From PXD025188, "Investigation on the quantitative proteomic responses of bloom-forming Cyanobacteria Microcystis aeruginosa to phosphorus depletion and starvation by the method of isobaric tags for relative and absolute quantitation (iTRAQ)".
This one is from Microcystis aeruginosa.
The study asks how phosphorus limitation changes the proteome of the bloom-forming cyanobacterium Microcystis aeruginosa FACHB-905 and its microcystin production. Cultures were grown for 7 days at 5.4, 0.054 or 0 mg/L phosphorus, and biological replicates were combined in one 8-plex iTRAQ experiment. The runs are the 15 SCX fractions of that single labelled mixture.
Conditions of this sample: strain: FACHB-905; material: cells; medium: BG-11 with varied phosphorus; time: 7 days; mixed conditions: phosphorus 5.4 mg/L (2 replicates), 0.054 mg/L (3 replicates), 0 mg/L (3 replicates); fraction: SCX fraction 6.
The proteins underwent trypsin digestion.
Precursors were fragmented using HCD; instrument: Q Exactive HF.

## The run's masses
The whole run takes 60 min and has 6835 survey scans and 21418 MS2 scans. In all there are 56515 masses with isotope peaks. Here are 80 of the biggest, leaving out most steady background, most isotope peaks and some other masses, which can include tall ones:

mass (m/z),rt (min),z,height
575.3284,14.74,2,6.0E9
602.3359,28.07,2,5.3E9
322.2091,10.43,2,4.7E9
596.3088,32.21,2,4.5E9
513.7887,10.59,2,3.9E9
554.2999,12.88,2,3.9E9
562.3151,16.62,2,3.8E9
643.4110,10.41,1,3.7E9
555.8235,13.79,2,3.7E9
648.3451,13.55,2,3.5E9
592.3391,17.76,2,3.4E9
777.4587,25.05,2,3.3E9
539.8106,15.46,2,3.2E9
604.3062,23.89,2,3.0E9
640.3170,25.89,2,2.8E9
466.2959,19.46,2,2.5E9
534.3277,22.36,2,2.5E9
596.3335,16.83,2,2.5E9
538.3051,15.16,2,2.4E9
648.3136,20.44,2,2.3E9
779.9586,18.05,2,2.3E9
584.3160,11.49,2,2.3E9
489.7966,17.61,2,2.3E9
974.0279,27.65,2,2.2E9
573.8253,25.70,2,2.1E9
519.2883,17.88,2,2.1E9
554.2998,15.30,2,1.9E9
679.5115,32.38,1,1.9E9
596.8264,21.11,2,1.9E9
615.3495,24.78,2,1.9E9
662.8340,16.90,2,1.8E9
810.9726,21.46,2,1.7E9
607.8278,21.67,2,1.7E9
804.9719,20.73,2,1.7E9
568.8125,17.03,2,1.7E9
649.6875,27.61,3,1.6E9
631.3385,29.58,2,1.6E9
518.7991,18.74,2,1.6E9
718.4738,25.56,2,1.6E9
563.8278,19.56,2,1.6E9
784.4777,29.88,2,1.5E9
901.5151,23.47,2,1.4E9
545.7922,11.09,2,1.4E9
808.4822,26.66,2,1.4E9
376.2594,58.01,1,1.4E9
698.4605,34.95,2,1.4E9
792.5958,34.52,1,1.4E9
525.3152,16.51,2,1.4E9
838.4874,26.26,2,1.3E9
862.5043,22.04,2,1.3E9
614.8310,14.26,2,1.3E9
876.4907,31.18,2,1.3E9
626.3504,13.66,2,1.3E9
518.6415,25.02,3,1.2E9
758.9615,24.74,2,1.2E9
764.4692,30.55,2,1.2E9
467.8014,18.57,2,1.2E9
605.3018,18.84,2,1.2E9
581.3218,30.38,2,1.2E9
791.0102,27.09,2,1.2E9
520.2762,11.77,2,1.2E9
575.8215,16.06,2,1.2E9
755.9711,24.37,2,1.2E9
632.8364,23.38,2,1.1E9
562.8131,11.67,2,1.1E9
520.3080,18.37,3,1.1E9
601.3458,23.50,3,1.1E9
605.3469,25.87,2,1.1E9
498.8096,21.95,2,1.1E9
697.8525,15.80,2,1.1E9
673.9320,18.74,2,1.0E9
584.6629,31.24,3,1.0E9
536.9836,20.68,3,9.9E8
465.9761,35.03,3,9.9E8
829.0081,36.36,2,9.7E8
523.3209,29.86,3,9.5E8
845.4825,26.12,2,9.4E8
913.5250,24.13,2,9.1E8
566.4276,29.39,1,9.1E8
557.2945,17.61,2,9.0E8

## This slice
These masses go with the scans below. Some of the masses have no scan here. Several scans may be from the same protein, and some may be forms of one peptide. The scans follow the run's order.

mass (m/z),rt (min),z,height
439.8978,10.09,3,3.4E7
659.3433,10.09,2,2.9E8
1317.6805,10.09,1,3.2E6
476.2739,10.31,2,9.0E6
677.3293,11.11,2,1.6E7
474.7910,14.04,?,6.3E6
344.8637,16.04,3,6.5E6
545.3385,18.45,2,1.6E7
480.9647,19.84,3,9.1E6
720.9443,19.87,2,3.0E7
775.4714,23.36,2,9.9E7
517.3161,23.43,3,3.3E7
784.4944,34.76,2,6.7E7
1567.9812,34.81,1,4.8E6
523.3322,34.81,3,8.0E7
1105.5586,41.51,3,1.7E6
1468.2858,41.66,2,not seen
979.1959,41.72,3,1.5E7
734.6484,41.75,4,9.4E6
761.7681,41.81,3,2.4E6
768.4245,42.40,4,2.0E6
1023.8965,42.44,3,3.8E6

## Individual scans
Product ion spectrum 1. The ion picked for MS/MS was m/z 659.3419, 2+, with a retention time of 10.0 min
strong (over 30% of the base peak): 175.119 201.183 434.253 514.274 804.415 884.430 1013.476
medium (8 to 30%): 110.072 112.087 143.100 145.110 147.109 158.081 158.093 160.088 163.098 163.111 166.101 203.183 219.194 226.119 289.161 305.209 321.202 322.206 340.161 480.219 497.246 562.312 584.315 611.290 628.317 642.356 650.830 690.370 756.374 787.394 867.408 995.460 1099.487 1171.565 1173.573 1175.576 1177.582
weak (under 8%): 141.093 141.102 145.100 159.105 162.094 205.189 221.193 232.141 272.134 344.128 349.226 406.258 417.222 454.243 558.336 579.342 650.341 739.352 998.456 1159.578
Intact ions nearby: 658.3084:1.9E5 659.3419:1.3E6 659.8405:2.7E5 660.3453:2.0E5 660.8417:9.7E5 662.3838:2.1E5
Fragment assignments: y1 175.119 | y2 232.141 | y3 289.161 | y4 417.222 | y5 514.274 | y6 628.317 | y7 756.374 | y8 884.430 | b1 434.253 | b2 562.312 | b3 690.370 | b4 804.415 | y1-NH3 158.093 | y3-NH3 272.134 | y5-NH3 497.246 | y6-NH3 611.290 | y7-NH3 739.352 | y8-NH3 867.408 | b4-NH3 787.394 | a1 406.258 | precursor-H2O²⁺ 650.341 | precursor-NH3²⁺ 650.830 | internal-PQ 226.119 | internal-QNP 340.161 | imm R-NH3 112.087
Proposed sequence: [+304.2054]-EQQNPQGGR
Match probability: 99%
Competing matches: none in contention
Source protein: Ferredoxin--NADP reductase (petH, B0JT35)

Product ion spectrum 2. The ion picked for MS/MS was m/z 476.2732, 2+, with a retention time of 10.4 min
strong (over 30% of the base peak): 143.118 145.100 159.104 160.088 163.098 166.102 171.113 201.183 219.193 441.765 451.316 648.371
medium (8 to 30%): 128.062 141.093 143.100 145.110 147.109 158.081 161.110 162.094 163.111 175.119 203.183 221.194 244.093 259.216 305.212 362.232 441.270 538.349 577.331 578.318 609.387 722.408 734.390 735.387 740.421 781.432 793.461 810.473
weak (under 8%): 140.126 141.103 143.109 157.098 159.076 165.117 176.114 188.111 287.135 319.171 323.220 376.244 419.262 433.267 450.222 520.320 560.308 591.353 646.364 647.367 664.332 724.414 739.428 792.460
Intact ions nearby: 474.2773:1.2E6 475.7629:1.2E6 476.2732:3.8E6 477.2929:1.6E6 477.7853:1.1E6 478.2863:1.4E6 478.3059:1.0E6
Fragment assignments: y1 451.316 | y2 538.349 | y3 609.387 | y4 724.414 | y5 781.432 | b2 171.113 | a2 143.118 | cleaved tag 305.212
Proposed sequence: VAGDASK[+304.2054]
Match probability: 75%
Competing matches: none in contention
Source protein: Superoxide dismutase (sodB, B0JGF5), if the peptide is right

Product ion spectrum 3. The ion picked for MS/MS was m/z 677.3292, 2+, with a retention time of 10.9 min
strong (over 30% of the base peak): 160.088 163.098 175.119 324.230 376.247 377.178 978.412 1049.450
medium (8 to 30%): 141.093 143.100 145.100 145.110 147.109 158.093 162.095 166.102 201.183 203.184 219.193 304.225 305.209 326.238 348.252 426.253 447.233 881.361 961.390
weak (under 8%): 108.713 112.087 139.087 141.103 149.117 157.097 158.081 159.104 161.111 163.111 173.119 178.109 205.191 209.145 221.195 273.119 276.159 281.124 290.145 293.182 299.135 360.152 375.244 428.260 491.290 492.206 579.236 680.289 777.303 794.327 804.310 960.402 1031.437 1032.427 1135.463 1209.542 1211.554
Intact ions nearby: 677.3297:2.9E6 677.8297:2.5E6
Fragment assignments: y1 175.119 | y2 290.145 | y3 377.178 | y4 492.206 | y5 579.236 | y6 680.289 | y7 794.327 | y8 881.361 | y9 978.412 | b1 376.247 | y1-NH3 158.093 | y2-NH3 273.119 | y3-NH3 360.152 | y7-NH3 777.303 | y9-H2O 960.402 | y9-NH3 961.390 | a1 348.252 | internal-PSN-H2O 281.124 | internal-PSN 299.135 | imm R-NH3 112.087
Proposed sequence: [+304.2054]-APSNTSDSDR
Match probability: 99%
Competing matches: none in contention
Source protein: McnE protein (mcnE, B0JJW8)

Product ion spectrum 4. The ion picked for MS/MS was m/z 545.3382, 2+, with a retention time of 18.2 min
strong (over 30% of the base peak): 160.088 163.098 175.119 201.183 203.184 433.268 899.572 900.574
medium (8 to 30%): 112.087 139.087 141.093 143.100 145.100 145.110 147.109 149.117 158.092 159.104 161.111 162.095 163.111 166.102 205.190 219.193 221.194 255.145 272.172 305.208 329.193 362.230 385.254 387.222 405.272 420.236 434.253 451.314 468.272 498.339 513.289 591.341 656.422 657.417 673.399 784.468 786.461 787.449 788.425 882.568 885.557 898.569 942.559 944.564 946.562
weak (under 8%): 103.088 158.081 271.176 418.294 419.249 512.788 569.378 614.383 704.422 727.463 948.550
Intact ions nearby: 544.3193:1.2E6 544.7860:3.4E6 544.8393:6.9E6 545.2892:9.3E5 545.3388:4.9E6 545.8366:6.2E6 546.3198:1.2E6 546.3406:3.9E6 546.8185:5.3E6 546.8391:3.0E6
Fragment assignments: y1 175.119 | y2 272.172 | y3 385.254 | y4 498.339 | y5 569.378 | b1 433.268 | b3 591.341 | b4 704.422 | y1-NH3 158.092 | y2-NH3 255.145 | a1 405.272 | imm R-NH3 112.087
Proposed sequence: [+304.2054]-QSAILPR via the M+1 peak
Match probability: 99%
Competing matches: none in contention
Source protein: Six-hairpin glycosidase-like (MAE_22820, B0JG99)

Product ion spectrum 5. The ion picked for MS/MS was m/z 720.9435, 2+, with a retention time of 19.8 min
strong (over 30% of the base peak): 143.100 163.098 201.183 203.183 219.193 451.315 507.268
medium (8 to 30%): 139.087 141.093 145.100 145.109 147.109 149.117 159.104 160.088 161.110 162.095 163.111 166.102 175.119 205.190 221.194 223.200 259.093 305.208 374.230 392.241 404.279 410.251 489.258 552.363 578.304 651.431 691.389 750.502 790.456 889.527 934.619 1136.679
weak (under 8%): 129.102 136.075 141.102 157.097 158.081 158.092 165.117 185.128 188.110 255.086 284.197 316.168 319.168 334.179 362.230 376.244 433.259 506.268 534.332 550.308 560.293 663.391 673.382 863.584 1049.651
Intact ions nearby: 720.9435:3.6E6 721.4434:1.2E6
Fragment assignments: y1 451.315 | y2 552.363 | y3 651.431 | y4 750.502 | y5 863.584 | y6 934.619 | y7 1049.651 | b1 392.241 | b2 507.268 | b3 578.304 | b4 691.389 | b5 790.456 | b6 889.527 | b2-H2O 489.258 | b3-H2O 560.293 | b4-H2O 673.382 | a3 550.308 | a4 663.391 | internal-AIV 284.197 | cleaved tag 305.208
Proposed sequence: [+304.2054]-SN[+0.9840]AIVVTK[+304.2054]
Match probability: 99%
Competing matches: none in contention
Source protein: Bifunctional purine biosynthesis protein PurH (purH, B0JL55)

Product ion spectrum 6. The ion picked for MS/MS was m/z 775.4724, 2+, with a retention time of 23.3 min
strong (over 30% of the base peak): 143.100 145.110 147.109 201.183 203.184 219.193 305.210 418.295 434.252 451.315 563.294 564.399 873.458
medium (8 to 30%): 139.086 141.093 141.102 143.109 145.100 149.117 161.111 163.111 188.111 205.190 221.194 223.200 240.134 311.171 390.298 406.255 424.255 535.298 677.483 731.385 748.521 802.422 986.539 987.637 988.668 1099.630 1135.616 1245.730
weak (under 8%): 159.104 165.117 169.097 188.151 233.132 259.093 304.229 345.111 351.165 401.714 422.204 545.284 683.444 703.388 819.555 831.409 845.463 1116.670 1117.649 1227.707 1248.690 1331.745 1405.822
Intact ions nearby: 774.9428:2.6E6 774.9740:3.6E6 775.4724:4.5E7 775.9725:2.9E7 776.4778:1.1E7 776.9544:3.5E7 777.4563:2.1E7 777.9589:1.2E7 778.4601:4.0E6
Fragment assignments: y1 451.315 | y2 564.399 | y3 677.483 | y4 748.521 | y5 819.555 | y7 987.637 | b1 434.252 | b2 563.294 | b4 731.385 | b5 802.422 | b6 873.458 | b7 986.539 | b8 1099.630 | b2-H2O 545.284 | a1 406.255 | a2 535.298 | a4 703.388 | a6 845.463 | internal-PAA 240.134 | internal-PAAA 311.171 | internal-PAAAI 424.255 | cleaved tag 305.210
Proposed sequence: [+304.2054]-EEPAAAILK[+304.2054]
Match probability: 99%
Competing matches: none in contention
Source protein: Bifunctional purine biosynthesis protein PurH (purH, B0JL55)

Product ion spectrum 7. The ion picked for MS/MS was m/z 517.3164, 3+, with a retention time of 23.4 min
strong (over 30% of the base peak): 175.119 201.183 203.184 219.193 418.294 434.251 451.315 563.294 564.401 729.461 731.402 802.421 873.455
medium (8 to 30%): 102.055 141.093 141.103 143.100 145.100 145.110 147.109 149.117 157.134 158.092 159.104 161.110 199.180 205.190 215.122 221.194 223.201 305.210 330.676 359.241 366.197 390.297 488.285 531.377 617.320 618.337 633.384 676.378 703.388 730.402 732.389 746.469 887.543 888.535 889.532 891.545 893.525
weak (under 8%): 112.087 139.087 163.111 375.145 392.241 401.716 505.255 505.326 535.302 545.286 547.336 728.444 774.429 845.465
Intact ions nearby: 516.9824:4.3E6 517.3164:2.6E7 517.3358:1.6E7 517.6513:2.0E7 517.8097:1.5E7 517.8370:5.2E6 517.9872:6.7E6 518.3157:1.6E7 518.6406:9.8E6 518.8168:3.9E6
Same neutral mass as scan 6, at another charge and at about the same time. Shared peaks include that scan's b1, b2, b5, b6, y1 and y2.
Fragment assignments: y1 451.315 | y2 564.401 | b1 434.251 | b2 563.294 | b5 802.421 | b6 873.455 | b2-H2O 545.286 | a2 535.302 | a5 774.429 | a6 845.465 | imm E 102.055 | cleaved tag 305.210
Proposed sequence: [+304.2054]-EEPAAAILK[+304.2054]
Match probability: 99%
Competing matches: none in contention
Source protein: Bifunctional purine biosynthesis protein PurH (purH, B0JL55)

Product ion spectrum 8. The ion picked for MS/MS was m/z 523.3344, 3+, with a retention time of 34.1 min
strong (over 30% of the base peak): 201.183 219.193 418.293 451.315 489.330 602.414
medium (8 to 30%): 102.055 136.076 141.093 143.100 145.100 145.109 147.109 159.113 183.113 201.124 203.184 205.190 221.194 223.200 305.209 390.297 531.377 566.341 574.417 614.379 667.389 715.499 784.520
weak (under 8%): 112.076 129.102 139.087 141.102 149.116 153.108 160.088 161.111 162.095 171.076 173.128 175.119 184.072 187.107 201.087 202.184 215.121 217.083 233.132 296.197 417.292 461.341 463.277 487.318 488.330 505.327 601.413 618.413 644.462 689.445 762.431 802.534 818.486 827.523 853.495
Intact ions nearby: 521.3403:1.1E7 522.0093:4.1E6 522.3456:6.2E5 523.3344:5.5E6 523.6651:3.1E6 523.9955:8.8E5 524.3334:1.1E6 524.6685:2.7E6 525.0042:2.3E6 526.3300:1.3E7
Fragment assignments: y1 451.315 | y2 566.341 | y3 667.389 | y5 853.495 | b1 418.293 | b2 489.330 | b3 602.414 | b4 715.499 | b5 802.534 | b5-H2O 784.520 | a1 390.297 | a2 461.341 | a3 574.417 | internal-SV-CO 159.113 | internal-IS-CO 173.128 | internal-IS-H2O 183.113 | internal-SV 187.107 | internal-IS 201.124 | internal-TD 217.083 | cleaved tag 305.209
Proposed sequence: [+304.2054]-LALISVTDK[+304.2054]
Match probability: 99%
Competing matches: none in contention
Source protein: Bifunctional purine biosynthesis protein PurH (purH, B0JL55)

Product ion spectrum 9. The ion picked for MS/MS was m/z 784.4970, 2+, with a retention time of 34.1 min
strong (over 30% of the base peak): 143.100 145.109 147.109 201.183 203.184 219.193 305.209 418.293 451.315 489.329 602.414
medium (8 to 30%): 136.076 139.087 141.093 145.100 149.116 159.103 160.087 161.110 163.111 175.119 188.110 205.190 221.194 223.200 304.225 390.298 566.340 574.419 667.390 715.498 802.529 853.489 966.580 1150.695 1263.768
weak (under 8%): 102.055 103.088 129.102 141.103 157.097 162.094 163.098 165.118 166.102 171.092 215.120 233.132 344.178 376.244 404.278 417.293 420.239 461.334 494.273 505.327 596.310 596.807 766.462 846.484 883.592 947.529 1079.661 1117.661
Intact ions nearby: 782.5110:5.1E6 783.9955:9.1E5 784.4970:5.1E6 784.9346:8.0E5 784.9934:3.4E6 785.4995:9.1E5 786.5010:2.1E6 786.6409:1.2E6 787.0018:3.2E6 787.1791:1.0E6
Same neutral mass as scan 8, in a different charge state and at about the same time. Shared peaks include scan 8's b2, b3, b4, b5, y1, y2, y3 and y5.
Fragment assignments: y1 451.315 | y2 566.340 | y3 667.390 | y4 766.462 | y5 853.489 | y6 966.580 | y7 1079.661 | y8 1150.695 | b1 418.293 | b2 489.329 | b3 602.414 | b4 715.498 | b5 802.529 | b8 1117.661 | b6-H2O 883.592 | a1 390.298 | a2 461.334 | a3 574.419 | cleaved tag 305.209
Proposed sequence: [+304.2054]-LALISVTDK[+304.2054]
Match probability: 99%
Competing matches: none in contention
Source protein: Bifunctional purine biosynthesis protein PurH (purH, B0JL55)

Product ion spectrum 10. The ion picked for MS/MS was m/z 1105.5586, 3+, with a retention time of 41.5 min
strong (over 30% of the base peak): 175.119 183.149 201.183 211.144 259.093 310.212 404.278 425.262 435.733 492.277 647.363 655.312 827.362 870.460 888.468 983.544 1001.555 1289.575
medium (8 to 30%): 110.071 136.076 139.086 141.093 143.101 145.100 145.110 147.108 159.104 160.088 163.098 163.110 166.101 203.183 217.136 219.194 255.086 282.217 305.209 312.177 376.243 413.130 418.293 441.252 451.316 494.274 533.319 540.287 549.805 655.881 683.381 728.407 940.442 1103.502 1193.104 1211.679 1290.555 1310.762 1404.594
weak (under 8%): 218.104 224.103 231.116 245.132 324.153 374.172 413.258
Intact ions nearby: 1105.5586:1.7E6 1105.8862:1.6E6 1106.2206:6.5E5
Fragment assignments: y1 175.119 | y2 312.177 | y3 425.262 | y4 540.287 | y5 655.312 | y7 827.362 | y8 940.442 | y9 1103.502 | y11 1289.575 | y12 1404.594 | b1 404.278 | b2 533.319 | b3 647.363 | b6 888.468 | b7 1001.555 | b9 1211.679 | b10 1310.762 | b6-H2O 870.460 | b7-H2O 983.544 | internal-IP-CO 183.149 | internal-IP 211.144 | internal-MI-CO 217.136 | internal-VM 231.116 | internal-MI 245.132 | internal-PLV 310.212 | internal-MIE 374.172 | internal-PLVM 441.252 | imm H 110.071 | imm Y 136.076 | cleaved tag 305.209
Proposed sequence: [+304.2054]-VENPGSIPLVMIEVQN[+0.9840]GEYLGDDDIHR
Match probability: 70%
Competing matches: [+304.2054]-VENPGSIPLVMIEVQNGEYLGDDDIHR via the M+1 peak - 15%
Source protein: Mannose-6-phosphate isomerase (MAE_36870, B0JNS9)

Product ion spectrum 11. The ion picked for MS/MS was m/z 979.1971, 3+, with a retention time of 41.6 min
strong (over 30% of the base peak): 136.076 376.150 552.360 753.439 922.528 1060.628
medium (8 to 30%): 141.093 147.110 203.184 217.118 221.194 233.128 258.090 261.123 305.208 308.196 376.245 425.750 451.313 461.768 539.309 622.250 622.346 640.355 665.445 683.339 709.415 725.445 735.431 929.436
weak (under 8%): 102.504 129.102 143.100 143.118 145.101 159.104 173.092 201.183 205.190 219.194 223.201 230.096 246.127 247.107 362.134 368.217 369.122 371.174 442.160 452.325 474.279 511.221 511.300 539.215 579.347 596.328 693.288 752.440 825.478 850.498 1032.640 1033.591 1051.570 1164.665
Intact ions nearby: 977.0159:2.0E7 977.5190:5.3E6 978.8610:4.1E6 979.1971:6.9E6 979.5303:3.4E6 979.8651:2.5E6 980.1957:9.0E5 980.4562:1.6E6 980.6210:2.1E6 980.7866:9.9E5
Fragment assignments: y1 451.313 | y2 552.360 | y3 665.445 | y4 825.478 | y5 922.528 | y5²⁺ 461.768 | y6 1051.570 | y7 1164.665 | b1 376.245 | b2 539.309 | b3 640.355 | b4 753.439 | b5 850.498 | b7 1060.628 | b3-H2O 622.346 | b4-H2O 735.431 | a4 725.445 | a7 1032.640 | internal-TA 173.092 | internal-PC[+57.0215]-CO 230.096 | internal-PY-CO 233.128 | internal-PC[+57.0215] 258.090 | internal-PY 261.123 | internal-LPP 308.196 | internal-PC[+57.0215]I 371.174 | internal-PYD 376.150 | internal-YDY 442.160 | internal-PPLPYD 683.339 | imm Y 136.076
Proposed sequence: [+304.2054]-AYTLPPLPYDYTALEPC[+57.0215]ITK[+304.2054] via the M+1 peak
Match probability: 99%
Competing matches: none in contention
Source protein: Superoxide dismutase (sodB, B0JGF5)

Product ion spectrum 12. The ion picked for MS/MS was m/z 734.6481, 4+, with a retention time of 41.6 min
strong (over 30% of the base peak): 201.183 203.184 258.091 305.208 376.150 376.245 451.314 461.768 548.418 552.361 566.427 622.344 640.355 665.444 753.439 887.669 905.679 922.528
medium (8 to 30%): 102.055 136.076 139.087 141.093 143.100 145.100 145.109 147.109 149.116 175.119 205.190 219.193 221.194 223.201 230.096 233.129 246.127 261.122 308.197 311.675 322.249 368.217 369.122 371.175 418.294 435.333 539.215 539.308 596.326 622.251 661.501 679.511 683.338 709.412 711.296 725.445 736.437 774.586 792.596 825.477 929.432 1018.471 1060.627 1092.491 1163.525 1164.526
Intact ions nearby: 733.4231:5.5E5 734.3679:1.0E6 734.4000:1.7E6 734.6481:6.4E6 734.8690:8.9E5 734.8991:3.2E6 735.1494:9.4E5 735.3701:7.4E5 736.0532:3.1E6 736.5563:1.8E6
Fragment assignments: y1 451.314 | y2 552.361 | y3 665.444 | y4 825.477 | y5 922.528 | y5²⁺ 461.768 | b1 376.245 | b2 539.308 | b3 640.355 | b4 753.439 | b7 1060.627 | b3-H2O 622.344 | a4 725.445 | internal-LPP 308.197 | internal-PYD 376.150 | internal-PPLPYD 683.338 | internal-PYDYTA 711.296 | imm E 102.055 | imm Y 136.076 | cleaved tag 305.208
Proposed sequence: [+304.2054]-AYTLPPLPYDYTALEPC[+57.0215]ITK[+304.2054] via the M+1 peak
Match probability: 99%
Competing matches: none in contention
Source protein: Superoxide dismutase (sodB, B0JGF5)

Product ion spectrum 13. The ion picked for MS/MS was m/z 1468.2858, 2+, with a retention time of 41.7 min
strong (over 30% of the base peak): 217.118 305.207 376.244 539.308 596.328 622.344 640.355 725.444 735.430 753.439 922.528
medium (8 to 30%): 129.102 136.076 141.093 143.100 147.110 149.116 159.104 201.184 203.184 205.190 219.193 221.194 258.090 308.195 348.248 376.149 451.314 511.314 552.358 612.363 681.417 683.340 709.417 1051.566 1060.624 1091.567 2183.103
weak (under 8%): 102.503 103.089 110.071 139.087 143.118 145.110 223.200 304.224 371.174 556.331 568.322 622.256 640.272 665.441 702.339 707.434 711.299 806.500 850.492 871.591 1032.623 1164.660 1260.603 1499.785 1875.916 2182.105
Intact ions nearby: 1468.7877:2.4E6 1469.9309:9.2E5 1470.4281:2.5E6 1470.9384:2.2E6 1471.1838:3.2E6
Fragment assignments: y1 451.314 | y2 552.358 | y3 665.441 | y5 922.528 | y6 1051.566 | y7 1164.660 | y10 1499.785 | y16 2182.105 | y16²⁺ 1091.567 | b1 376.244 | b2 539.308 | b3 640.355 | b4 753.439 | b5 850.492 | b7 1060.624 | b3-H2O 622.344 | b4-H2O 735.430 | a1 348.248 | a2 511.314 | a3 612.363 | a4 725.444 | a7 1032.623 | internal-PC[+57.0215] 258.090 | internal-LPP 308.195 | internal-PYD 376.149 | imm Y 136.076 | cleaved tag 305.207 | y16 M+1 2183.103
Proposed sequence: [+304.2054]-AYTLPPLPYDYTALEPC[+57.0215]ITK[+304.2054] via the M+1 peak
Match probability: 99%
Competing matches: none in contention
Source protein: Superoxide dismutase (sodB, B0JGF5)

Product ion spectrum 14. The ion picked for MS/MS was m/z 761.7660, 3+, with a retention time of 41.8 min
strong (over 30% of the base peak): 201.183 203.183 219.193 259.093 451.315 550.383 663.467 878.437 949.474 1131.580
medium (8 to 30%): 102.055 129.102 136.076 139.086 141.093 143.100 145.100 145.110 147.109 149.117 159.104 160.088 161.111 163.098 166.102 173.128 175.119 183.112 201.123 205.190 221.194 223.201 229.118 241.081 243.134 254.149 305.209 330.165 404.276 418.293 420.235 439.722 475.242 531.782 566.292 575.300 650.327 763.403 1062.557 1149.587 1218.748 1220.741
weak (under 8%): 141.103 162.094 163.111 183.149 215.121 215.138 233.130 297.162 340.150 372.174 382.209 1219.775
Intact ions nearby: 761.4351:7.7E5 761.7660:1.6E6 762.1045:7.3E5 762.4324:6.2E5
Fragment assignments: y1 451.315 | y2 550.383 | y3 663.467 | y8 1220.741 | b1 420.235 | b3 650.327 | b4 763.403 | b5 878.437 | b6 949.474 | b7 1062.557 | b8 1149.587 | b8-H2O 1131.580 | internal-SLE 330.165 | internal-LEE 372.174 | imm E 102.055 | cleaved tag 305.209
Proposed sequence: [+304.2054]-DTELDALSLEEVIVK[+304.2054] via the M+1 peak
Match probability: 99%
Competing matches: none in contention
Source protein: Superoxide dismutase (sodB, B0JGF5)

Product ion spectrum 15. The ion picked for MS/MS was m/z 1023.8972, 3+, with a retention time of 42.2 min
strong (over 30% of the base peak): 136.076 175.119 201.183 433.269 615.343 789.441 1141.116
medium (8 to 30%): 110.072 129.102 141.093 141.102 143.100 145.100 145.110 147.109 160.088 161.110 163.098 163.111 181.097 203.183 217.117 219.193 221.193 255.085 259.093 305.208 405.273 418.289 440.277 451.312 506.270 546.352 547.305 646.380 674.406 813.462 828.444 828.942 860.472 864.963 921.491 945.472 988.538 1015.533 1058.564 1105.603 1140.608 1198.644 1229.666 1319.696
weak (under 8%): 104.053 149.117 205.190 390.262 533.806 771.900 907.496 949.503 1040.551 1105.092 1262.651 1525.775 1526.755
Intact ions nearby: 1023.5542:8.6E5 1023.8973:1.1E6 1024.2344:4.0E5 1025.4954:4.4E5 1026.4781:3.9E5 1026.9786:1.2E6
Fragment assignments: y1 175.119 | y4 506.270 | y7 813.462 | y9²⁺ 533.806 | y10 1229.666 | y10²⁺ 615.343 | y13²⁺ 771.900 | y14²⁺ 828.444 | y16²⁺ 949.503 | y19²⁺ 1105.092 | y20²⁺ 1140.608 | b1 433.269 | b2 546.352 | b3 674.406 | b4 789.441 | b5 860.472 | b7 1058.564 | y13-NH3 1525.775 | b7-H2O 1040.551 | a1 405.273 | imm Y 136.076 | cleaved tag 305.208 | y14²⁺ M+1 828.942 | y19²⁺ M+1 1105.603 | y20²⁺ M+1 1141.116
Proposed sequence: [+304.2054]-QLQDAPTILELPTDYPRPPIPSFR via the M+1 peak
Match probability: 99%
Competing matches: none in contention
Source protein: McnE protein (mcnE, B0JJW8)

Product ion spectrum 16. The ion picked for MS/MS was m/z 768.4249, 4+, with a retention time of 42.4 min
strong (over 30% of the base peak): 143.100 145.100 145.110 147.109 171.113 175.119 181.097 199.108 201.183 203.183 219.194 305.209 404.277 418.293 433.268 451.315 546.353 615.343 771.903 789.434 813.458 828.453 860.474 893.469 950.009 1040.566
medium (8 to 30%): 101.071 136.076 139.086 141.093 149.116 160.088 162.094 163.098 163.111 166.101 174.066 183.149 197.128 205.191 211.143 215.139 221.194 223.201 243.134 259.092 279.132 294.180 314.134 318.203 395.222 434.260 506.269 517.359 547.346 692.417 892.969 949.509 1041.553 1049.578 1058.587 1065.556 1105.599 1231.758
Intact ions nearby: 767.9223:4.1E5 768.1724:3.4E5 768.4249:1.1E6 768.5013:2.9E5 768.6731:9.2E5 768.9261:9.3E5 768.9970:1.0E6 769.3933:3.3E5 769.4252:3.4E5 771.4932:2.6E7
Fragment assignments: y1 175.119 | y4 506.269 | y7 813.458 | y10²⁺ 615.343 | y13²⁺ 771.903 | y14²⁺ 828.453 | y15²⁺ 892.969 | y16²⁺ 949.509 | b1 433.268 | b2 546.353 | b4 789.434 | b5 860.474 | b7 1058.587 | y9-NH3 1049.578 | b7-H2O 1040.566 | b7-NH3 1041.553 | internal-PTD 314.134 | imm Q 101.071 | imm Y 136.076 | cleaved tag 305.209 | y15²⁺ M+1 893.469 | y16²⁺ M+1 950.009
Proposed sequence: [+304.2054]-QLQDAPTILELPTDYPRPPIPSFR via the M+2 peak
Match probability: 99%
Competing matches: none in contention
Source protein: McnE protein (mcnE, B0JJW8)

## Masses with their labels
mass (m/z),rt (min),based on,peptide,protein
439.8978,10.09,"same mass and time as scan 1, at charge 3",[+304.2054]-EQQNPQGGR,petH
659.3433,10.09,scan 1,[+304.2054]-EQQNPQGGR,petH
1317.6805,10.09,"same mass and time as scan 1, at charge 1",[+304.2054]-EQQNPQGGR,petH
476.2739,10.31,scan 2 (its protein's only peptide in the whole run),VAGDASK[+304.2054] (uncertain),"sodB, if the peptide is right (rests on one peptide)"
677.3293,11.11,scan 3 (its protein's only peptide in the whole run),[+304.2054]-APSNTSDSDR,mcnE (rests on one peptide)
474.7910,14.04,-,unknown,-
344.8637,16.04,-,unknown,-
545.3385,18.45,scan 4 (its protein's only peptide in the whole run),[+304.2054]-QSAILPR via the M+1 peak,Six-hairpin glycosidase-like (B0JG99) (rests on one peptide)
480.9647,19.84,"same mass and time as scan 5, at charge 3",[+304.2054]-SN[+0.9840]AIVVTK[+304.2054],purH
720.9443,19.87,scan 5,[+304.2054]-SN[+0.9840]AIVVTK[+304.2054],purH
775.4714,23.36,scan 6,[+304.2054]-EEPAAAILK[+304.2054],purH
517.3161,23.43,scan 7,[+304.2054]-EEPAAAILK[+304.2054],purH
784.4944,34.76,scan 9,[+304.2054]-LALISVTDK[+304.2054],purH
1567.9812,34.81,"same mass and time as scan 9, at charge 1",[+304.2054]-LALISVTDK[+304.2054],purH
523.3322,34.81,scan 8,[+304.2054]-LALISVTDK[+304.2054],purH
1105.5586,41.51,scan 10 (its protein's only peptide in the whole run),[+304.2054]-VENPGSIPLVMIEVQN[+0.9840]GEYLGDDDIHR (uncertain),Mannose-6-phosphate isomerase (B0JNS9) (rests on one peptide)
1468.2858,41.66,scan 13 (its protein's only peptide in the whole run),[+304.2054]-AYTLPPLPYDYTALEPC[+57.0215]ITK[+304.2054] via the M+1 peak,sodB (rests on one peptide)
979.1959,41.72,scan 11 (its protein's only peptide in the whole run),[+304.2054]-AYTLPPLPYDYTALEPC[+57.0215]ITK[+304.2054] via the M+1 peak,sodB (rests on one peptide)
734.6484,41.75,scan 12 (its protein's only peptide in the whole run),[+304.2054]-AYTLPPLPYDYTALEPC[+57.0215]ITK[+304.2054] via the M+1 peak,sodB (rests on one peptide)
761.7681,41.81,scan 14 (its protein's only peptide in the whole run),[+304.2054]-DTELDALSLEEVIVK[+304.2054] via the M+1 peak,sodB (rests on one peptide)
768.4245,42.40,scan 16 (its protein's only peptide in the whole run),[+304.2054]-QLQDAPTILELPTDYPRPPIPSFR via the M+2 peak,mcnE (rests on one peptide)
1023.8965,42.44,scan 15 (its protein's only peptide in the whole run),[+304.2054]-QLQDAPTILELPTDYPRPPIPSFR via the M+1 peak,mcnE (rests on one peptide)

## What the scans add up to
- Scans 3, 15 and 16: 2 peptides of McnE protein (mcnE, B0JJW8). These scans cover residues 271-294 and 1043-1052 of its 1418 residues.
- Scans 5, 6, 7, 8 and 9: 3 peptides of Bifunctional purine biosynthesis protein PurH (purH, B0JL55). These scans cover residues 4-12, 266-274 and 414-421 of its 511 residues.
- Scans 11, 12, 13 and 14: 2 peptides of Superoxide dismutase (sodB, B0JGF5). These scans cover residues 2-21 and 45-59 of its 199 residues. Scan 2 may belong here too.